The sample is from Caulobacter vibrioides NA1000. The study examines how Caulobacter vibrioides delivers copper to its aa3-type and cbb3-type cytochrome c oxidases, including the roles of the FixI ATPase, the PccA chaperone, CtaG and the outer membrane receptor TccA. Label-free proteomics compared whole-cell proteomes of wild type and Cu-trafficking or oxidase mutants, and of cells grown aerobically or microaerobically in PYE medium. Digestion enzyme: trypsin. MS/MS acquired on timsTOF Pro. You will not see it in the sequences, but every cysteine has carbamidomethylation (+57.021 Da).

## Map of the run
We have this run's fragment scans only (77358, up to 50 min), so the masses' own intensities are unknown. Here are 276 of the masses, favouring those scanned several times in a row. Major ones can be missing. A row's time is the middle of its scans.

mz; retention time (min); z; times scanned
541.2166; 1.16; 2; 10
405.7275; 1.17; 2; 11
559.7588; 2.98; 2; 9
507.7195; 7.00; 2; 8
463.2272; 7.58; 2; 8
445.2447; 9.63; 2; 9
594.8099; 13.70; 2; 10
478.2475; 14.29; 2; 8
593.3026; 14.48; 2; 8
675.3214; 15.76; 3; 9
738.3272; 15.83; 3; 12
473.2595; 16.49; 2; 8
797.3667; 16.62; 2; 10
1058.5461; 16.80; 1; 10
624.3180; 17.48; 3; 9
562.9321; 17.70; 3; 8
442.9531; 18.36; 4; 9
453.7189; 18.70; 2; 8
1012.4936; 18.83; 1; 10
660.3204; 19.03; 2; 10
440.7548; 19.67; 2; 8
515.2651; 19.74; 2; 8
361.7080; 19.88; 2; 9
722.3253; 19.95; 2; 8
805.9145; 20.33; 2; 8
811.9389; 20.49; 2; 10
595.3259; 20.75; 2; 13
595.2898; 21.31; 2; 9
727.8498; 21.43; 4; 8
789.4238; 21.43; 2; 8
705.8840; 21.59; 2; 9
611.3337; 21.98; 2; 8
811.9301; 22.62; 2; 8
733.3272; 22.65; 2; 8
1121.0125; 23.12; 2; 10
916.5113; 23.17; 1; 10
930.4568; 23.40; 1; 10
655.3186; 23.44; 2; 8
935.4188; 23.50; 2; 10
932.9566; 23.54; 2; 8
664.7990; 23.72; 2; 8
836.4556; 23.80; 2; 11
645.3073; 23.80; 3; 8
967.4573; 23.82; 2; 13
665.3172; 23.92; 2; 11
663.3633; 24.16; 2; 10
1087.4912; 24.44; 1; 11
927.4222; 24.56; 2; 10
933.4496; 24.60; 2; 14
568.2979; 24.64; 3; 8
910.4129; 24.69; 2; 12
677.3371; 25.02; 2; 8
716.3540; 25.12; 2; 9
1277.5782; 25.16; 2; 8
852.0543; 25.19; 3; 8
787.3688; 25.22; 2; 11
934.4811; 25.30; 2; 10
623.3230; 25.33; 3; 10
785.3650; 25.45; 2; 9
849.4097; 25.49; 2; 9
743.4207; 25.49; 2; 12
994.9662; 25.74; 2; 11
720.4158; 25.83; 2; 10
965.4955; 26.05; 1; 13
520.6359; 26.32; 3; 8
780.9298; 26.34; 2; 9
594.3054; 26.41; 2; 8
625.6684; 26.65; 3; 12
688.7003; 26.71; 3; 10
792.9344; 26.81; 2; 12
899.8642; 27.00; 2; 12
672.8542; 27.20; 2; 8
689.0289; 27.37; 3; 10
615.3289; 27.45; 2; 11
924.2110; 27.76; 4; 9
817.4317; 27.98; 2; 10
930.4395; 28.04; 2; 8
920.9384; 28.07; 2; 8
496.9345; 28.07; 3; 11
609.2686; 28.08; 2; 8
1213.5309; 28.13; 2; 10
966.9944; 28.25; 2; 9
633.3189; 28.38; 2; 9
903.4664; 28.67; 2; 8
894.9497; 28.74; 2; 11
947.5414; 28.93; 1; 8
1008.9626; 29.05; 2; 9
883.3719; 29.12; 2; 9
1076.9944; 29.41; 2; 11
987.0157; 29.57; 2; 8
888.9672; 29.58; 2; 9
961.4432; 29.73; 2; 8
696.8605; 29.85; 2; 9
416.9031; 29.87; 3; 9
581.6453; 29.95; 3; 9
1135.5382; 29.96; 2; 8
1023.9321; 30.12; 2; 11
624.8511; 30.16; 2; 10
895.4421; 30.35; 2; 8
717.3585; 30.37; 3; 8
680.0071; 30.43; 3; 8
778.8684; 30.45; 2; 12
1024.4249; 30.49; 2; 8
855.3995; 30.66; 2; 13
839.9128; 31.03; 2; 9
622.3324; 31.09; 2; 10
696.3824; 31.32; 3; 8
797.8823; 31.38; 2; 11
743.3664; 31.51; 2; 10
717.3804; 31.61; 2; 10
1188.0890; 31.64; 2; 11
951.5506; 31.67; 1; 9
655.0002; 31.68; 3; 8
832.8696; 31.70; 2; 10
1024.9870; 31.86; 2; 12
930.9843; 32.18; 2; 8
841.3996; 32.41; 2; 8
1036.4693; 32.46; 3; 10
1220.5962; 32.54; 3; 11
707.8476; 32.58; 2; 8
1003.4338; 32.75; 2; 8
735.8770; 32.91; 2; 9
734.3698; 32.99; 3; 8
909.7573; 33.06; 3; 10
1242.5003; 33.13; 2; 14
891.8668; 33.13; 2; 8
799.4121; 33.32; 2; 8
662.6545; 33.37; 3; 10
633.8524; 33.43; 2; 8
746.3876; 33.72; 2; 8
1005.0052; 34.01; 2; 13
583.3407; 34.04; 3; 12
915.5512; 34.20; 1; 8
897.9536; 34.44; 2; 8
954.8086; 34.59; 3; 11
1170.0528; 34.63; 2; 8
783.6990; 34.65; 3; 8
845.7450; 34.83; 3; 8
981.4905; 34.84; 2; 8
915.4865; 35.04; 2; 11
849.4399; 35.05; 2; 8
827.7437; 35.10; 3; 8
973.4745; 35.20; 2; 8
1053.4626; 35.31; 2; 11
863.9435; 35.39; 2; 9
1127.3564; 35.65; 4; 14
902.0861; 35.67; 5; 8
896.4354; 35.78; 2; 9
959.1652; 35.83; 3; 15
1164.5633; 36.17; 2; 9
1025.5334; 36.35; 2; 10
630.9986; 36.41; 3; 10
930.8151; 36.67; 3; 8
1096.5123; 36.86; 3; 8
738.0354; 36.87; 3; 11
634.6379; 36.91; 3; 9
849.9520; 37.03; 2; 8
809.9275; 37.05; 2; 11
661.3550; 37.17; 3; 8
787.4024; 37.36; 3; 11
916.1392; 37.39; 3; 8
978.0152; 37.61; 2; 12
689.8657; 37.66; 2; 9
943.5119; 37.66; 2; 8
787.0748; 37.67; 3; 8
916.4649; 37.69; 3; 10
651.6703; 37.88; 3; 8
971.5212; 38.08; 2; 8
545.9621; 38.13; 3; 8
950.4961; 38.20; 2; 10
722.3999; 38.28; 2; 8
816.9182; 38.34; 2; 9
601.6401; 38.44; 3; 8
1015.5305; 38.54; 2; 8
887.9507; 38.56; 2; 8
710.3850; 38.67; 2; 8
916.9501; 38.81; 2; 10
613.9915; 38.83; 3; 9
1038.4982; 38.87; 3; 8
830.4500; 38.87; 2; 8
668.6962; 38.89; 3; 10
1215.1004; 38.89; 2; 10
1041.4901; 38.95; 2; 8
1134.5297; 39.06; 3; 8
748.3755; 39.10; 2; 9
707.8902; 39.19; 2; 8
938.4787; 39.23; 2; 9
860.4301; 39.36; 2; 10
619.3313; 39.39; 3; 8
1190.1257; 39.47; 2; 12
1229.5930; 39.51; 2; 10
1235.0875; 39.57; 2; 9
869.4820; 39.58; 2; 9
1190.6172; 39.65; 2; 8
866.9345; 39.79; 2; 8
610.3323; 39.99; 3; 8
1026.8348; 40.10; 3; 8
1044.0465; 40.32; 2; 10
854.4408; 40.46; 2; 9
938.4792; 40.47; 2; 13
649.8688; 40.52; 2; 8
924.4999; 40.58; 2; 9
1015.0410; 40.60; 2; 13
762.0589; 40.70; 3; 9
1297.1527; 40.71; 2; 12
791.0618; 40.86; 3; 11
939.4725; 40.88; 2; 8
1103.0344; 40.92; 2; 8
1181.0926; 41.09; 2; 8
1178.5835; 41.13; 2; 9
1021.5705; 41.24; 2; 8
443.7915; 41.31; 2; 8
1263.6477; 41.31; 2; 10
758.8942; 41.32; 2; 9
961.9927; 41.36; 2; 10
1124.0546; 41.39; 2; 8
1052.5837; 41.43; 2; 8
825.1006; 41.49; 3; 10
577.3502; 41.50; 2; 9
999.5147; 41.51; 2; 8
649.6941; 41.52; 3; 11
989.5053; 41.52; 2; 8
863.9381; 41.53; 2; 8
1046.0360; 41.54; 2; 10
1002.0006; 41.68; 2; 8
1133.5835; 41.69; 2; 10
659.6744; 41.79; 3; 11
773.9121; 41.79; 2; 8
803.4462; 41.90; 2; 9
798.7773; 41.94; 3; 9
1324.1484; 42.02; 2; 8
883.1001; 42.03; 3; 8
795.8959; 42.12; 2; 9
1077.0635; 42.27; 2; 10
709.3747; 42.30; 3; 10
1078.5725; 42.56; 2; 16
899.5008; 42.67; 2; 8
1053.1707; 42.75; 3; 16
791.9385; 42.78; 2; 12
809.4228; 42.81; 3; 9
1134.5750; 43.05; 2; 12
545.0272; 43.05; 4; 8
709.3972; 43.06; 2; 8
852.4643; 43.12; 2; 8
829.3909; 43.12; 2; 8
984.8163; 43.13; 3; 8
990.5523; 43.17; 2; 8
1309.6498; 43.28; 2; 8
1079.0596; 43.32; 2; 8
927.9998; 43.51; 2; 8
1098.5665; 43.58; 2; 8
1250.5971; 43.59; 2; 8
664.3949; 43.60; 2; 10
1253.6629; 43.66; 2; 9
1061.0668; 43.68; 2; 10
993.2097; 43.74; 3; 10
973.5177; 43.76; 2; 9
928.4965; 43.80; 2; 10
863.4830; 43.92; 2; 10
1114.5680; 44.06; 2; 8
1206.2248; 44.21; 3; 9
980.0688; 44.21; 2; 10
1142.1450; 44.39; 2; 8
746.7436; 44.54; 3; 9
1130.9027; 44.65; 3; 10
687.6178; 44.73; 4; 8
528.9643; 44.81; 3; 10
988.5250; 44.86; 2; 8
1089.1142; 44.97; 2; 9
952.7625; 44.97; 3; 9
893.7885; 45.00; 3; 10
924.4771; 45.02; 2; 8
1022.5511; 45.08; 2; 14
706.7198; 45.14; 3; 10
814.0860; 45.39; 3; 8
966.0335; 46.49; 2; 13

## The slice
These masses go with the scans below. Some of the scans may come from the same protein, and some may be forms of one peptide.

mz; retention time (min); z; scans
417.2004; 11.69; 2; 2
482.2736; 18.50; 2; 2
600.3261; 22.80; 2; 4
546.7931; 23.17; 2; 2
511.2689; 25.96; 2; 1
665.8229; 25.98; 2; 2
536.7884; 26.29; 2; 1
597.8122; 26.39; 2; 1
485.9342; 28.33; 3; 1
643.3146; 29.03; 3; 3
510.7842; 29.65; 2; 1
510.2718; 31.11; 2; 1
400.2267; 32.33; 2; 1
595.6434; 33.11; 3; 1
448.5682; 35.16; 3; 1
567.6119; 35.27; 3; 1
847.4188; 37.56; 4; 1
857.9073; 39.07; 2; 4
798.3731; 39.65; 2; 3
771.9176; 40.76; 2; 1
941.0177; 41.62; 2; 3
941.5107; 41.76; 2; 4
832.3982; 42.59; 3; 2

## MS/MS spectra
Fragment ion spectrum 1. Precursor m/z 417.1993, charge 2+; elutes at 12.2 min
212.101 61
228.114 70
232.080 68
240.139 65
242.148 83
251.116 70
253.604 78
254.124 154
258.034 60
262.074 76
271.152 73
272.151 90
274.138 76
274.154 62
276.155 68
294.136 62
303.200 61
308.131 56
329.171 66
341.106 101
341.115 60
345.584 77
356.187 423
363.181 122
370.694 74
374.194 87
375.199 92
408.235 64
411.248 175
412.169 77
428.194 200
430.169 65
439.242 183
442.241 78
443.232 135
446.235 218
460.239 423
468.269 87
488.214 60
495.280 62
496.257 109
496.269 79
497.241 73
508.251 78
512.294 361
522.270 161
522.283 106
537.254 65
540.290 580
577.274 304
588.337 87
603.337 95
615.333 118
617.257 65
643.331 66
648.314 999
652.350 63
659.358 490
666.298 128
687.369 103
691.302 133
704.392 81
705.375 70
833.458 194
Candidate: GQAMAAER
Chance of being right: 98%
Protein: Putative phosphoribosylaminoimidazole-succinocarboxamide synthase 2 (purC2, Q9A3G2)
Peaks accounted for: y6 648.314, y5 577.274, y4 446.235, y3 375.199

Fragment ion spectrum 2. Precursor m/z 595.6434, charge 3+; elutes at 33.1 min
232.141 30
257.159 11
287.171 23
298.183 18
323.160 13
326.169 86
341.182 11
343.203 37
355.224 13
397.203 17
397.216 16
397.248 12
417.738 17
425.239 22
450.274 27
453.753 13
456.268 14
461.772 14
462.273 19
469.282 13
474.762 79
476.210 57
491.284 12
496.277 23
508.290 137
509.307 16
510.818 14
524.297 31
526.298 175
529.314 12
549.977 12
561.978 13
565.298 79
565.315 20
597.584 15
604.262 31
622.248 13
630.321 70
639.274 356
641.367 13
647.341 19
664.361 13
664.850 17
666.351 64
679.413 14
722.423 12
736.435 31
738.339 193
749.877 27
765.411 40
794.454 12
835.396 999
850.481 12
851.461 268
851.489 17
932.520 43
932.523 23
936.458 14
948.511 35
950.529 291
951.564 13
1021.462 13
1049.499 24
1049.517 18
Candidate: GKTPAAPLDVPVYEDGR
Chance of being right: 99%
Protein: Choline dehydrogenase (CCNA_02725, A0A0H3CBD0)
Peaks accounted for: y7 835.396, y5 639.274, b10 950.529, b9 851.461, y6 738.339, b6 526.298, b6-H2O 508.290, int PLD 326.169, int PAAPLD 565.298, y11++ 630.321, y4 476.210, b10-H2O 932.520, b11++ 524.297, int PVYED 604.262, b8 736.435, y2 232.141, int PAAPL 450.274, y14++ 749.877, y9 1049.499, b3 287.171, int PLDV 425.239, b12-NH3++ 565.315, y5-NH3 622.248, int TPAA 341.182

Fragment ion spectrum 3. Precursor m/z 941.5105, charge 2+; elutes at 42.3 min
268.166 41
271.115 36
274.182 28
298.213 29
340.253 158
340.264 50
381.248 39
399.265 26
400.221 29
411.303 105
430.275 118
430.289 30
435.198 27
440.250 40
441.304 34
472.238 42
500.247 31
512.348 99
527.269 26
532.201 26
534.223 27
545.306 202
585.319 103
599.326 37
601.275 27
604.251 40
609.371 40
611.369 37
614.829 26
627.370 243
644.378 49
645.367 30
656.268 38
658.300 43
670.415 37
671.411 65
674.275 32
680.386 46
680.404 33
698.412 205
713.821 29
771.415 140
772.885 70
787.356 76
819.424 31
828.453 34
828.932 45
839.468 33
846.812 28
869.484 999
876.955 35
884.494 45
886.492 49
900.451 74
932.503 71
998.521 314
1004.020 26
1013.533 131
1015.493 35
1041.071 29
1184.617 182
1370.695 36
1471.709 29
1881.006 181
Candidate: ILLATDAWEPQVN(deam)GVVR
Chance of being right: 99%
Protein: GT1-family glycosyltransferase (CCNA_03455, A0A0H3CEZ7)
Peaks accounted for: y8 869.484, y9 998.521, b6 627.370, b7 698.412, y5 545.306, y10 1184.617, b9 1013.533, y4 430.275, b4 411.303, b5 512.348, p-H2O++ 932.503, b3 340.264, y6 644.378, b8 884.494, b6-H2O 609.371, a7 670.415, y12 1370.695, b7-H2O 680.404, y15-H2O++ 819.424, y13 1471.709, int LLA 298.213, y2 274.182, int LLAT 399.265

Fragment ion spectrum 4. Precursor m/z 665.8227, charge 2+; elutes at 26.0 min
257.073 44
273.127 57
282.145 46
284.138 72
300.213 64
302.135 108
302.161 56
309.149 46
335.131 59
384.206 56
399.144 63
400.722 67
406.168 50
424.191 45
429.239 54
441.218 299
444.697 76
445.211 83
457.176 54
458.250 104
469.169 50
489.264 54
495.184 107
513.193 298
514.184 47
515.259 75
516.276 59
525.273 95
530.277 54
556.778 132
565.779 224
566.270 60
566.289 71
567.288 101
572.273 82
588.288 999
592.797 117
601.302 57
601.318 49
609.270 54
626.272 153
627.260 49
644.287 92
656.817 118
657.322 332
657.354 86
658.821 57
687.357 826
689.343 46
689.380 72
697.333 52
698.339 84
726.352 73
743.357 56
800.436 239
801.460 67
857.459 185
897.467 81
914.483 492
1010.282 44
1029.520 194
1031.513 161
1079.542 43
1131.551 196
Candidate: EATDGGLVFHER
Chance of being right: 99%
Protein: Limonene-1,2-epoxide hydrolase (CCNA_03056, A0A0H3CC86)
Peaks accounted for: y4 588.288, y5 687.357, y8 914.483, p-NH3++ 657.322, y3 441.218, b6-H2O 513.193, y6 800.436, y10++ 565.779, y9 1029.520, y7 857.459, b7-H2O 626.272, y10-H2O++ 556.778, p-H2O++ 656.817, y11-NH3++ 592.797, b3 302.135, b7 644.287, y8-NH3 897.467, y9++ 515.259, y6++ 400.722, b4-H2O 399.144, y11++ 601.302, b8 743.357, y7++ 429.239, y3-NH3 424.191

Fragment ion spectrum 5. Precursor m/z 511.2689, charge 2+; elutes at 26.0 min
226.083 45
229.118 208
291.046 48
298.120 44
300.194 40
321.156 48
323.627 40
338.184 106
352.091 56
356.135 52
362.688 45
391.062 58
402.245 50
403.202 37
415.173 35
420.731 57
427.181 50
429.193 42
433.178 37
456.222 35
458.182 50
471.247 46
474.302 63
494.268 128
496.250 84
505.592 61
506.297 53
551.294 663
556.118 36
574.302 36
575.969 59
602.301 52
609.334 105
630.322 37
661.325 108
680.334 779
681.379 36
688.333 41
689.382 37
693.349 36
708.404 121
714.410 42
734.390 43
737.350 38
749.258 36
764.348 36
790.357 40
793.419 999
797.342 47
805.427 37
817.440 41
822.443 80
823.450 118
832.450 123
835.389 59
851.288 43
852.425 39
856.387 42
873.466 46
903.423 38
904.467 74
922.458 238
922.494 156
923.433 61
Candidate: VELEGGVYR
Chance of being right: 99%
Protein: Ribonuclease VapC (vapC, A0A0H3C4B2)
Peaks accounted for: y7 793.419, y6 680.334, y5 551.294, y8 922.458, b2 229.118, y4 494.268, y2 338.184, y8-H2O 904.467, y2-NH3 321.156, b4 471.247

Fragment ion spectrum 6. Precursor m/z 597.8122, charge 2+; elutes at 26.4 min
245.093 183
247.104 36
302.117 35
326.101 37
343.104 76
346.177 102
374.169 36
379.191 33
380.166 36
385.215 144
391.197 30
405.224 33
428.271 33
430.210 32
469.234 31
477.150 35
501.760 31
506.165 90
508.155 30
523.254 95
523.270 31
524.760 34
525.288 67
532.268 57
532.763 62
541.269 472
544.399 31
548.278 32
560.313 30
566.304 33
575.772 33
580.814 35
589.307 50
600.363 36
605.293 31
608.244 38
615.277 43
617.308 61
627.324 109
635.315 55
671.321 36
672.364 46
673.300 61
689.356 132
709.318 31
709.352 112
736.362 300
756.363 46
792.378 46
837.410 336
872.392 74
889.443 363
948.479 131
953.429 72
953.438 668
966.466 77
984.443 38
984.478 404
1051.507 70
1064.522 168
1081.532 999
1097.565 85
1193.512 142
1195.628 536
Candidate: LPFTTSYHTK
Chance of being right: 99%
Protein: GT1-family glycosyltransferase (CCNA_03455, A0A0H3CEZ7)
Peaks accounted for: y9 1081.532, y9++ 541.269, y8 984.478, y7 837.410, y6 736.362, y3 385.215, int PFT 346.177, y8-H2O 966.466, y5-H2O 617.308, y9-H2O++ 532.268, y5 635.315, b9++ 524.760, y4 548.278, b5 560.313

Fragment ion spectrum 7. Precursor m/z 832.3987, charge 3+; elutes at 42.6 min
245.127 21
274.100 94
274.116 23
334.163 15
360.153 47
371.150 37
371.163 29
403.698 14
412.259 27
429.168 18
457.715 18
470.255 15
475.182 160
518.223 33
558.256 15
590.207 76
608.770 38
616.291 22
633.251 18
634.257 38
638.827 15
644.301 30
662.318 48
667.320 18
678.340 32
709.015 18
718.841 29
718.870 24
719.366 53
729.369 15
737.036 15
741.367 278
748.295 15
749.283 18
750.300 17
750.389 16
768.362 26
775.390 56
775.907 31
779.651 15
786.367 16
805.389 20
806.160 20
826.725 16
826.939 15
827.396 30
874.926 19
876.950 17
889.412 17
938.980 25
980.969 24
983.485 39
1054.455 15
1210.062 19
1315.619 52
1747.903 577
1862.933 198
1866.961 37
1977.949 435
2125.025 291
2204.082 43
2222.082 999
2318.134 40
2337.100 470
Candidate: SADPFDDPTILGNYLATEEDRR
Chance of being right: 90%
Protein: Choline dehydrogenase (CCNA_02725, A0A0H3CBD0)
Peaks accounted for: y19 2222.082, y15 1747.903, y20 2337.100, y17 1977.949, y18 2125.025, y19+++ 741.367, y16 1862.933, int DPFD 475.182, b3 274.100, y13++ 775.390, y11++ 662.318, int DPF 360.153, y19-H2O 2204.082, b4 371.150, b5 518.223, y12++ 718.870, y17-NH3++ 980.969, int PF 245.127, y6 805.389, b6 633.251, p-NH3+++ 826.725, y4-NH3 558.256

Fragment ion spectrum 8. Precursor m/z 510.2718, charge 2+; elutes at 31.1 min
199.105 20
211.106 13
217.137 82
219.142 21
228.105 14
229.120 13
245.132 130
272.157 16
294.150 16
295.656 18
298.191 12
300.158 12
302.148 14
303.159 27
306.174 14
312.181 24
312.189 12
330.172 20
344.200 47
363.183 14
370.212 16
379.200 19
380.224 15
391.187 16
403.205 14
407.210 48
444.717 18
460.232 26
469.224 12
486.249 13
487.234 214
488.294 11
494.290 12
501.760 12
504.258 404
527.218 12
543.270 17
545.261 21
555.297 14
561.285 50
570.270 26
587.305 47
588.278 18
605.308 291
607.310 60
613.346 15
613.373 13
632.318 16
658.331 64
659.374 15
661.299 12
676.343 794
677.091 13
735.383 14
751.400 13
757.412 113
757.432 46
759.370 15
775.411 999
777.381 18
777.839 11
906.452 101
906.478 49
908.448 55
Candidate: LMVATPTMR
Chance of being right: 99%
Protein: GT1-family glycosyltransferase (CCNA_03455, A0A0H3CEZ7)
Peaks accounted for: y7 775.411, y6 676.343, y4 504.258, y5 605.308, y4-NH3 487.234, b2 245.132, y7-H2O 757.412, y8 906.452, a2 217.137, y6-H2O 658.331, y3 407.210, b3 344.200, y5-H2O 587.305, y5++ 303.159, y7-H2O++ 379.200, y5-NH3 588.278, y5-H2O++ 294.150, b6 613.346, y4-H2O 486.249, p-NH3++ 501.760

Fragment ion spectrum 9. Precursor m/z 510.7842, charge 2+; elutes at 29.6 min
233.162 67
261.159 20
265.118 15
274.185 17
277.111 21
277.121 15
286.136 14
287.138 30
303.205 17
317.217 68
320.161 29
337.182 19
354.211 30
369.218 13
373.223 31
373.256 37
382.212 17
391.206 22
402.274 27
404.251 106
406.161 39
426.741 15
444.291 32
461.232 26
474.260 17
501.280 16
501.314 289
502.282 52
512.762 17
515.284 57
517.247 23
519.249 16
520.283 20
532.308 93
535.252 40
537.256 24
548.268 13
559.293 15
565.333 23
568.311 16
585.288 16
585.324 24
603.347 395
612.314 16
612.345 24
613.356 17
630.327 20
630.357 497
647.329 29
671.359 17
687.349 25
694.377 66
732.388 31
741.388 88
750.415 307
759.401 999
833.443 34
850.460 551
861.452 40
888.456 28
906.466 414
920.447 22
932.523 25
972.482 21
Candidate: LFEEGAVVR at M+1
Chance of being right: 90%
Not ruled out: AVGVEYVVGK (5%)
More than one sequence is compatible with the scan.
Protein: Periplasmic multidrug efflux lipoprotein (CCNA_00851, A0A0H3C5Q7)
Peaks accounted for, taking the likeliest candidate: y7 759.401, y6 630.357, y8 906.466, y5 501.314, y7-H2O 741.388, a2 233.162, int FEE 406.161, y3 373.256, y4 444.291, y8-H2O 888.456, y6-H2O 612.345, b2 261.159, y2 274.185, b4 519.249, p-H2O++ 501.280
Likely interfering peptide: AVTFAQSLGK, 2+, precursor 511.29. Ions: y3 317.217, y4 404.251, y5 532.308, y6 603.347, y7 750.415

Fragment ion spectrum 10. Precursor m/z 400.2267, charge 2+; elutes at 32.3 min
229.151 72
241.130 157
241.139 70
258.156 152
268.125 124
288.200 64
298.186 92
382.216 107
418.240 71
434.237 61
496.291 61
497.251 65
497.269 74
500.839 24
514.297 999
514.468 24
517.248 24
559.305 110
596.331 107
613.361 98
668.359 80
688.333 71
Candidate: unknown

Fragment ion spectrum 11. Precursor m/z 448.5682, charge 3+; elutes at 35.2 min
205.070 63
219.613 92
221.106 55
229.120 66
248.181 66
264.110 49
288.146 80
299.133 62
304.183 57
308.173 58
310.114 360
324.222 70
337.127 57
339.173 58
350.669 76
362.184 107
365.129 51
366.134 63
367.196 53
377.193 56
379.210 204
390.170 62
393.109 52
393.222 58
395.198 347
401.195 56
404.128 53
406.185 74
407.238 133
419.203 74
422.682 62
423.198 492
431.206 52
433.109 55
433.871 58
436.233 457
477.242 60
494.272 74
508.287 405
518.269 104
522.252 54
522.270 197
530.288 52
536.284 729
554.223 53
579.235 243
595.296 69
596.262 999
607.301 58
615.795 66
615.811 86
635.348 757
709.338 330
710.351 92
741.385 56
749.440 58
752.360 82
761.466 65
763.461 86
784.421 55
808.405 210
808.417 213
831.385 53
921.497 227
Candidate: LDGHIVICGFGR
Chance of being right: 99%
Protein: Potassium channel protein (CCNA_01688, A0A0H3CA15)
Peaks accounted for: y5 596.262, b6 635.348, b5 536.284, b4 423.198, y4 436.233, a5 508.287, int DGH 310.114, y6 709.338, y5-NH3 579.235, y8 921.497, y7 808.417, y3 379.210, int GHIV 407.238, y3-NH3 362.184, b5-H2O 518.269, y11++ 615.811, y4-NH3 419.203, b2 229.120, int GHI 308.173, y11-NH3++ 607.301, int CGF 365.129

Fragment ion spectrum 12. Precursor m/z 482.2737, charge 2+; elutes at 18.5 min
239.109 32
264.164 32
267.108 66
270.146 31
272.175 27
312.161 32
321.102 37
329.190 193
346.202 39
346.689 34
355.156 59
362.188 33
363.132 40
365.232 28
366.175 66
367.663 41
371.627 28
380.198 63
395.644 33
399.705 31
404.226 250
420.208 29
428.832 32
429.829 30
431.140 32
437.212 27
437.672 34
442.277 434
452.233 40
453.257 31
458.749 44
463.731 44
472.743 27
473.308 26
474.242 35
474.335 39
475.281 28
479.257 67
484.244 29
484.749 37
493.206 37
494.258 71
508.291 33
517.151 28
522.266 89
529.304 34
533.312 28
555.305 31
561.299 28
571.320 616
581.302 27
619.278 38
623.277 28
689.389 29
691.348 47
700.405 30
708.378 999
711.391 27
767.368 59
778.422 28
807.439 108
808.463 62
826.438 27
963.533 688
Candidate: GVVHEIGPR
Chance of being right: 99%
Protein: Small-conductance mechanosensitive channel (CCNA_03095, A0A0H3CBE1)
Peaks accounted for: y6 708.378, p 963.533, y5 571.320, y4 442.277, y7++ 404.226, y3 329.190, y7 807.439, b5 522.266, int VHEI 479.257, int HE 267.108, int VHE 366.175, y6-NH3 691.348, b7++ 346.689, y3-NH3 312.161, y2 272.175, int HEIG 437.212

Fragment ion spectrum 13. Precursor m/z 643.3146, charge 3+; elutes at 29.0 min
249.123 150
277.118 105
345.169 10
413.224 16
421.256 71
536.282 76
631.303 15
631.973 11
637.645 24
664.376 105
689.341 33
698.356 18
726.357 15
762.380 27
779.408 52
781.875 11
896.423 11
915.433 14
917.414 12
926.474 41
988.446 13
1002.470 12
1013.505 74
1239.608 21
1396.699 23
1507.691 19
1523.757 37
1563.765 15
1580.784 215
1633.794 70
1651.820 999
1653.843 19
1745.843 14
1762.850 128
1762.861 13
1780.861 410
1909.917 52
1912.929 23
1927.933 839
Candidate: FEAGQRPESFDKDFVR
Chance of being right: 99%
Protein: Putative phosphoribosylaminoimidazole-succinocarboxamide synthase 2 (purC2, Q9A3G2)
Peaks accounted for: y14 1651.820, p 1927.933, y15 1780.861, y13 1580.784, a2 249.123, y15-H2O 1762.850, y5 664.376, b2 277.118, y4 536.282, y8 1013.505, y3 421.256, y14-H2O 1633.794, y6 779.408, y7 926.474, y12 1523.757, b6 689.341, y12++ 762.380, p-NH3+++ 637.645, y10 1239.608, b13 1507.691, y11++ 698.356, int AGQR 413.224, y13-NH3 1563.765, b8 915.433, b9 1002.470, b6++ 345.169

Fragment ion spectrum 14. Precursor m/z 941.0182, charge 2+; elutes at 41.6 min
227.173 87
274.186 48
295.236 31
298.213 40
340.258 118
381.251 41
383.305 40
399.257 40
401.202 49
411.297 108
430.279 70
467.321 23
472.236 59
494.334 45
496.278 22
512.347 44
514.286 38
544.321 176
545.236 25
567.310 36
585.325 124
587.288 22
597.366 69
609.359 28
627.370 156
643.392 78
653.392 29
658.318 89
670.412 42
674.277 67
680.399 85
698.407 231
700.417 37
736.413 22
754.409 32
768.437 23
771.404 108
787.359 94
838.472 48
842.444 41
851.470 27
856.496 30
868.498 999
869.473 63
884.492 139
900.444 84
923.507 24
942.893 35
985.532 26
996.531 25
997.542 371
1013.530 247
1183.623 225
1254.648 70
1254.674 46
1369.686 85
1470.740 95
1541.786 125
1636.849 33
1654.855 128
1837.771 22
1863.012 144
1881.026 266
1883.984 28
Against scan 3, the neutral mass is about 0.98 Da lighter. Shared peaks include scan 3's b4, b5, b6, b7, b8, b9, y2 and y4. Moved by the same mass: scan 3's y5 to 544.321, y6 to 643.392, y8 to 868.498, y9 to 997.542, y10 to 1183.623.
Candidate: ILLATDAWEPQVNGVVR
Chance of being right: 99%
Protein: GT1-family glycosyltransferase (CCNA_03455, A0A0H3CEZ7)
Peaks accounted for: y8 868.498, y9 997.542, p 1881.026, b9 1013.530, b7 698.407, y10 1183.623, y5 544.321, b6 627.370, b8 884.492, y15 1654.855, y14 1541.786, b3 340.258, b4 411.297, y14++ 771.404, y13 1470.740, b2 227.173, b7-H2O 680.399, y12 1369.686, y6 643.392, y11 1254.648, y4 430.279, int LATD 401.202, y2 274.186, b5-H2O 494.334, b5 512.347, a7 670.412, int LLA 298.213, int LLAT 399.257, y15-H2O 1636.849, y7-NH3 754.409, a8 856.496, b6-H2O 609.359, y8-NH3 851.470, a9 985.532

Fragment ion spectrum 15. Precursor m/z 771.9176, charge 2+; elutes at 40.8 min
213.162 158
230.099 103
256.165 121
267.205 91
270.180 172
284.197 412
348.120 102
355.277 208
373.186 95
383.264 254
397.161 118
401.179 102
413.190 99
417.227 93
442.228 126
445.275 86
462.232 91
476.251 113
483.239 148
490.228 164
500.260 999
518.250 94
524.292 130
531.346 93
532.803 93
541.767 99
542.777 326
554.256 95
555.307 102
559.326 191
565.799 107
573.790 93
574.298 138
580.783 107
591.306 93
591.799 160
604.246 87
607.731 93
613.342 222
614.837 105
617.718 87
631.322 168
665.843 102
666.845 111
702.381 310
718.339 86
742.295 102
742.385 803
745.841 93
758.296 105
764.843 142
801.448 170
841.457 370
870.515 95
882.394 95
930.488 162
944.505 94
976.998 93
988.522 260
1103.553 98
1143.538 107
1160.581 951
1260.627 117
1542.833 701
Candidate: LVAVGDFVELPNGGR
Chance of being right: 99%
Protein: Small-conductance mechanosensitive channel (CCNA_03095, A0A0H3CBE1)
Peaks accounted for: y5 500.260, y11 1160.581, y7 742.385, p 1542.833, b3 284.197, y8 841.457, b7 702.381, y9 988.522, b4 383.264, y6 613.342, int VAV 270.180, b8 801.448, b9 930.488, b2 213.162, y5-NH3 483.239, y11++ 580.783, y11-NH3 1143.538, b6 555.307, y13++ 665.843, y10 1103.553

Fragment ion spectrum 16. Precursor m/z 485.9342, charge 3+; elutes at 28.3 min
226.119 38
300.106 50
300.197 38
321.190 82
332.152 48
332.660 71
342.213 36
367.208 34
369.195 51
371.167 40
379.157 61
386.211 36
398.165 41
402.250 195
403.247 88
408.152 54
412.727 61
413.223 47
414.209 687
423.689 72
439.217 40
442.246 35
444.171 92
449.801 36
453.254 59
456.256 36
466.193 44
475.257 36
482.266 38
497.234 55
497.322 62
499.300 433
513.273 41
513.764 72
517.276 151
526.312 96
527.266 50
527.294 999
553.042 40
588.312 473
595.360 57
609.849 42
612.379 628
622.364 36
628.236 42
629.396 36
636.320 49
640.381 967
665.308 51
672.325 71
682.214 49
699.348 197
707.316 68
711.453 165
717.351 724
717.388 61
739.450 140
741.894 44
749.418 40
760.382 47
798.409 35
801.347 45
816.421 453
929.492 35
Candidate: RGAEIIVEADQVR
Chance of being right: 99%
Protein: STAS domain protein (CCNA_00440, A0A0H3C3R0)
Peaks accounted for: b5 527.294, b6 640.381, y6 717.351, b4 414.209, y5 588.312, y7 816.421, a5 499.300, y6-H2O 699.348, y3 402.250, a7 711.453, y4 517.276, b7 739.450, int EADQ 444.171, y8-H2O++ 456.256, b6-H2O 622.364, y7-H2O 798.409, y8 929.492

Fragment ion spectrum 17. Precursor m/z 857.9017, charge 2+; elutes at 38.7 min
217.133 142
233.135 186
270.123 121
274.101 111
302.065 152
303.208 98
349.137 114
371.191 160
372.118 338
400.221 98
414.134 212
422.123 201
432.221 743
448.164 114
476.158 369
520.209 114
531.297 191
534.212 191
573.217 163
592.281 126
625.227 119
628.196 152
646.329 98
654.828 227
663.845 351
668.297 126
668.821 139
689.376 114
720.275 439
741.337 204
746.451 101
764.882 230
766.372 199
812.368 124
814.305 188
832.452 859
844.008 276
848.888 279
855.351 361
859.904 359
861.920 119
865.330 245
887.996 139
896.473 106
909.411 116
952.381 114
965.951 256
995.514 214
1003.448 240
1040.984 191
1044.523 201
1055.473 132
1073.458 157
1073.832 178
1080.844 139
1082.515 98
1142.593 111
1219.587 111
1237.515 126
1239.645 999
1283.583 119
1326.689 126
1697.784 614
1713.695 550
Candidate: GESDSPFYSTLVEAGR
Chance of being right: 99%
Protein: Choline dehydrogenase (CCNA_02725, A0A0H3CBD0)
Peaks accounted for: y11 1239.645, y8 832.452, y4 432.221, b7 720.275, b5 476.158, y12++ 663.845, p-H2O++ 848.888, b8-H2O 865.330, y14++ 764.882, y12-H2O++ 654.828, y9 995.514, y5 531.297, b6 573.217, y12 1326.689, b12 1283.583, b9-H2O 952.381, b3 274.101, y10 1142.593

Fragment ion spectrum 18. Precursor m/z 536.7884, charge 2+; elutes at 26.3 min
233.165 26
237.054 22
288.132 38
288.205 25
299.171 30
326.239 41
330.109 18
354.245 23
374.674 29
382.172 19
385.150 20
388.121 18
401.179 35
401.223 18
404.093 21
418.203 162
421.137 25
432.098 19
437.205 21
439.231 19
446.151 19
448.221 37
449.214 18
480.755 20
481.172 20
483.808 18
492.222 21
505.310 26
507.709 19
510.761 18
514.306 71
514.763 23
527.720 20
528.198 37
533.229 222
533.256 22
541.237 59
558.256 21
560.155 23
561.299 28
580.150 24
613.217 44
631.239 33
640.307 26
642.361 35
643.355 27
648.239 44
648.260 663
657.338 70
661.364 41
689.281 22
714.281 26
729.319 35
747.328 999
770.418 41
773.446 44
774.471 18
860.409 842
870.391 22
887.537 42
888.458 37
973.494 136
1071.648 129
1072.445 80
Candidate: VLIVDDNER
Chance of being right: 99%
Protein: Response regulator PleD (pleD, B8GZM2)
Peaks accounted for: y6 747.328, y7 860.409, y5 648.260, y4 533.229, y3 418.203, y8 973.494, b3 326.239, y6-H2O 729.319, y3-NH3 401.179

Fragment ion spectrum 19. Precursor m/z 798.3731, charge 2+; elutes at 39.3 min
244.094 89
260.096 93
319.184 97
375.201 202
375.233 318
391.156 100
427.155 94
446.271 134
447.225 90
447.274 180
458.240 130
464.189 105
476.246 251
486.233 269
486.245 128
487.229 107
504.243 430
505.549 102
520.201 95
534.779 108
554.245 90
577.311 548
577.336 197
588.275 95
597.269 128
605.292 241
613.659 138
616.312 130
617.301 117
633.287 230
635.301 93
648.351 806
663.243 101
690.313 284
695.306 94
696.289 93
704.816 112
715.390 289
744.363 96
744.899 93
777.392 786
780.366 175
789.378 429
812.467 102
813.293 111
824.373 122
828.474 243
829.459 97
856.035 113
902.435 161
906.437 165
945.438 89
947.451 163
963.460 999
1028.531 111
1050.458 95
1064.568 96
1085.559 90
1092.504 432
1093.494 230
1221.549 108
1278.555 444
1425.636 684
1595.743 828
Candidate: GLFGEEGEEAMASLR
Chance of being right: 99%
Protein: Small-conductance mechanosensitive channel (CCNA_03095, A0A0H3CBE1)
Peaks accounted for: y9 963.460, p 1595.743, y6 648.351, y7 777.392, y13 1425.636, y5 577.311, y12 1278.555, y10 1092.504, b5 504.243, p-H2O++ 789.378, y3 375.233, b7 690.313, b5-H2O 486.233, a5 476.246, a6 605.292, b6 633.287, b4 375.201, y8 906.437, y4 446.271, y13-NH3++ 704.816, y11 1221.549, int LFGE 447.225, y9-H2O 945.438

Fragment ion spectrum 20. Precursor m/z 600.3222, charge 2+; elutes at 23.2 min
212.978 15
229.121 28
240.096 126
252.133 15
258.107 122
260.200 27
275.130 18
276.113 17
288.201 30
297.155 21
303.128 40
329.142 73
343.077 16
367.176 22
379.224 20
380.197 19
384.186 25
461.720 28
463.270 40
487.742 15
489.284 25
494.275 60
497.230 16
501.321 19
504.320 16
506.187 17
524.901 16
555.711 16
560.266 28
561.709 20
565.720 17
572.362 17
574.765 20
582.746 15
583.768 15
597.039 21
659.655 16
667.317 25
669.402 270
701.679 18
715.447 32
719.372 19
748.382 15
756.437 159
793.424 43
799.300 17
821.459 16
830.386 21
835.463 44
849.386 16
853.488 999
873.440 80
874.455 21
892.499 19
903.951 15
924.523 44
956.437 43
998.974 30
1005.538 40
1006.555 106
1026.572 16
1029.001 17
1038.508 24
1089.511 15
Candidate: SSTAPSPAQVVR
Chance of being right: 99%
Protein: Limonene-1,2-epoxide hydrolase (CCNA_03056, A0A0H3CC86)
Peaks accounted for: y8 853.488, y6 669.402, y7 756.437, b3-H2O 258.107, b4-H2O 329.142, y8-H2O 835.463, y9 924.523, int SPAQ 384.186, int PAQ 297.155, y4 501.321, y5 572.362

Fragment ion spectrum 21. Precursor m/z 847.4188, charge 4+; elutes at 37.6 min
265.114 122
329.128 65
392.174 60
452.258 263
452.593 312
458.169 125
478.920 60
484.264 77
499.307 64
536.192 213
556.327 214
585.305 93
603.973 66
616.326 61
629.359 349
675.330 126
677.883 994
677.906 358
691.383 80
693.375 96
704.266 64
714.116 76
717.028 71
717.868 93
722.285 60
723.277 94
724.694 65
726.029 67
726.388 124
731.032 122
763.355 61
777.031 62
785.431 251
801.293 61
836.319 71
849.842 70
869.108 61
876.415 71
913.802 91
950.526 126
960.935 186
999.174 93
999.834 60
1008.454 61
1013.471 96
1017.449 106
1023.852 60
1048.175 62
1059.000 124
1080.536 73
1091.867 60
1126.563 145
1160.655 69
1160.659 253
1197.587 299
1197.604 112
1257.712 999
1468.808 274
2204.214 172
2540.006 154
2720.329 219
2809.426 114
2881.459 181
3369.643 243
Candidate: LDYDAAVQHLAPACEYTNPPPIGTVHGPAGVR
Chance of being right: 99%
Protein: Limonene-1,2-epoxide hydrolase (CCNA_03056, A0A0H3CC86)
Peaks accounted for: y13 1257.712, y14++ 677.883, y13++ 629.359, y14+++ 13C 452.593, b11 1197.587, y15 1468.808, y14+++ 452.258, y16++ 785.431, y26-H2O 2720.329, y6 556.327, b10 1126.563, y10 950.526, int PACE 458.169, y15-NH3++ 726.388, y27 2809.426, y7 693.375, b9 1013.471, y29+++ 999.174, b8 876.415, y12 1160.655, int PAC 329.128, y5 499.307, b14++ 763.355, b18-NH3++ 1008.454, b3 392.174, int PACEYT 722.285, y31+++ 1091.867

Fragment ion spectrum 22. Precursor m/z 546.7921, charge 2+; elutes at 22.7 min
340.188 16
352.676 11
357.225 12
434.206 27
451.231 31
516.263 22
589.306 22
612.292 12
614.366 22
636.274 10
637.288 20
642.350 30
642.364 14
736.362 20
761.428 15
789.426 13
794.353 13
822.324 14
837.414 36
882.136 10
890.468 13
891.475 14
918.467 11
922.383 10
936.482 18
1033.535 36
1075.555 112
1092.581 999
Candidate: RVTVGEFER
Chance of being right: 90%
Protein: Potassium channel protein (CCNA_01688, A0A0H3CA15)
Peaks accounted for: p 1092.581, y7 837.414, y3 451.231, y3-NH3 434.206, a6 614.366, y6 736.362, y5 637.288, y8 936.482, a7 761.428, a8 13C 891.475, b6 642.364, b7 789.426, a8 890.468, b3 357.225, b8 918.467

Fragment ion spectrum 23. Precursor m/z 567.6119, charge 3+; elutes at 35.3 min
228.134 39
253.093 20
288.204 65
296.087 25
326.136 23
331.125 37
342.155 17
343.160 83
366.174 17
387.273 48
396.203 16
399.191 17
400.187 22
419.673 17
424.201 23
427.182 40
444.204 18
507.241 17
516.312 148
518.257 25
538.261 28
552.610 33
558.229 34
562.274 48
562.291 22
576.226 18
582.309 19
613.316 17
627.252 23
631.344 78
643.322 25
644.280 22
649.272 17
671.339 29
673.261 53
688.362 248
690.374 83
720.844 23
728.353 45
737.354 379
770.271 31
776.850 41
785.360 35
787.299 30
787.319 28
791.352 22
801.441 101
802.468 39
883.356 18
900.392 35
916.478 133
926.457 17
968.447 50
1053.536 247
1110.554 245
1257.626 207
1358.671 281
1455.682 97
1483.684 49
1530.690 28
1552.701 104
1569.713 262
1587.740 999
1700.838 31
Candidate: INDTFGHDIGDEVLR
Chance of being right: 99%
Protein: Response regulator PleD (pleD, B8GZM2)
Peaks accounted for: y14 1587.740, y13++ 737.354, y12 1358.671, y14-H2O 1569.713, y6 688.362, y9 1053.536, y10 1110.554, y11 1257.626, y4 516.312, y8 916.478, y7 801.441, y13-H2O 1455.682, b3 343.160, y5 631.344, y2 288.204, y3 387.273, y13-H2O++ 728.353, b4-NH3 427.182, b2 228.134, int NDT 331.125, b8 900.392, b7 785.360, p 1700.838, y6-NH3 671.339, y9-H2O++ 518.257, b3-NH3 326.136, int HD 253.093, b4 444.204, b8-NH3 883.356, int FGH 342.155, b9++ 507.241, b12-NH3++ 649.272

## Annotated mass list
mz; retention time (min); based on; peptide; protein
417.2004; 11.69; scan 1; GQAMAAER; purC2
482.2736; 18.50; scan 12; GVVHEIGPR; Small-conductance mechanosensitive channel (A0A0H3CBE1)
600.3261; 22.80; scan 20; SSTAPSPAQVVR; Limonene-1,2-epoxide hydrolase (A0A0H3CC86)
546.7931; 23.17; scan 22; RVTVGEFER; Potassium channel protein (A0A0H3CA15)
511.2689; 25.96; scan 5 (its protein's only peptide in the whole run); VELEGGVYR; vapC (rests on one peptide)
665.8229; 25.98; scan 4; EATDGGLVFHER; Limonene-1,2-epoxide hydrolase (A0A0H3CC86)
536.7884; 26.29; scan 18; VLIVDDNER; pleD
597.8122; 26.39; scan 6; LPFTTSYHTK; GT1-family glycosyltransferase (A0A0H3CEZ7)
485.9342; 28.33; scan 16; RGAEIIVEADQVR; STAS domain protein (A0A0H3C3R0)
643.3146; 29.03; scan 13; FEAGQRPESFDKDFVR; purC2
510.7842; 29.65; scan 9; LFEEGAVVR at M+1; Periplasmic multidrug efflux lipoprotein (A0A0H3C5Q7)
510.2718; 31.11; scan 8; LMVATPTMR; GT1-family glycosyltransferase (A0A0H3CEZ7)
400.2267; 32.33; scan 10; not assigned; -
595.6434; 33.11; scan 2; GKTPAAPLDVPVYEDGR; Choline dehydrogenase (A0A0H3CBD0)
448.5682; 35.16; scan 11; LDGHIVICGFGR; Potassium channel protein (A0A0H3CA15)
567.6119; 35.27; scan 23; INDTFGHDIGDEVLR; pleD
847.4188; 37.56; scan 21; LDYDAAVQHLAPACEYTNPPPIGTVHGPAGVR; Limonene-1,2-epoxide hydrolase (A0A0H3CC86)
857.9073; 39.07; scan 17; GESDSPFYSTLVEAGR; Choline dehydrogenase (A0A0H3CBD0)
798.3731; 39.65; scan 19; GLFGEEGEEAMASLR; Small-conductance mechanosensitive channel (A0A0H3CBE1)
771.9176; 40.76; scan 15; LVAVGDFVELPNGGR; Small-conductance mechanosensitive channel (A0A0H3CBE1)
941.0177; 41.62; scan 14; ILLATDAWEPQVNGVVR; GT1-family glycosyltransferase (A0A0H3CEZ7)
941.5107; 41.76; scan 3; ILLATDAWEPQVN(deam)GVVR; GT1-family glycosyltransferase (A0A0H3CEZ7)
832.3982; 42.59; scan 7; SADPFDDPTILGNYLATEEDRR; Choline dehydrogenase (A0A0H3CBD0)

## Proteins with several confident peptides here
- Scans 1 and 13: 2 peptides of Putative phosphoribosylaminoimidazole-succinocarboxamide synthase 2 (purC2, Q9A3G2). These scans cover residues 191-198 and 241-256 of its 320 residues.
- Scans 2, 7 and 17: 3 peptides of Choline dehydrogenase (CCNA_02725, A0A0H3CBD0). These scans cover residues 151-166, 400-421 and 534-550 of its 555 residues.
- Scans 3, 6, 8 and 14: 3 peptides of GT1-family glycosyltransferase (CCNA_03455, A0A0H3CEZ7). These scans cover residues 3-19, 97-106 and 136-144 of its 363 residues.
- Scans 4, 20 and 21: 3 peptides of Limonene-1,2-epoxide hydrolase (CCNA_03056, A0A0H3CC86). These scans cover residues 2-13, 22-53 and 73-84 of its 129 residues.
- Scans 11 and 22: 2 peptides of Potassium channel protein (CCNA_01688, A0A0H3CA15). These scans cover residues 117-128 and 291-299 of its 347 residues.
- Scans 12, 15 and 19: 3 peptides of Small-conductance mechanosensitive channel (CCNA_03095, A0A0H3CBE1). These scans cover residues 125-148 and 283-297 of its 341 residues.
- Scans 18 and 23: 2 peptides of Response regulator PleD (pleD, B8GZM2). These scans cover residues 156-164 and 334-348 of its 454 residues.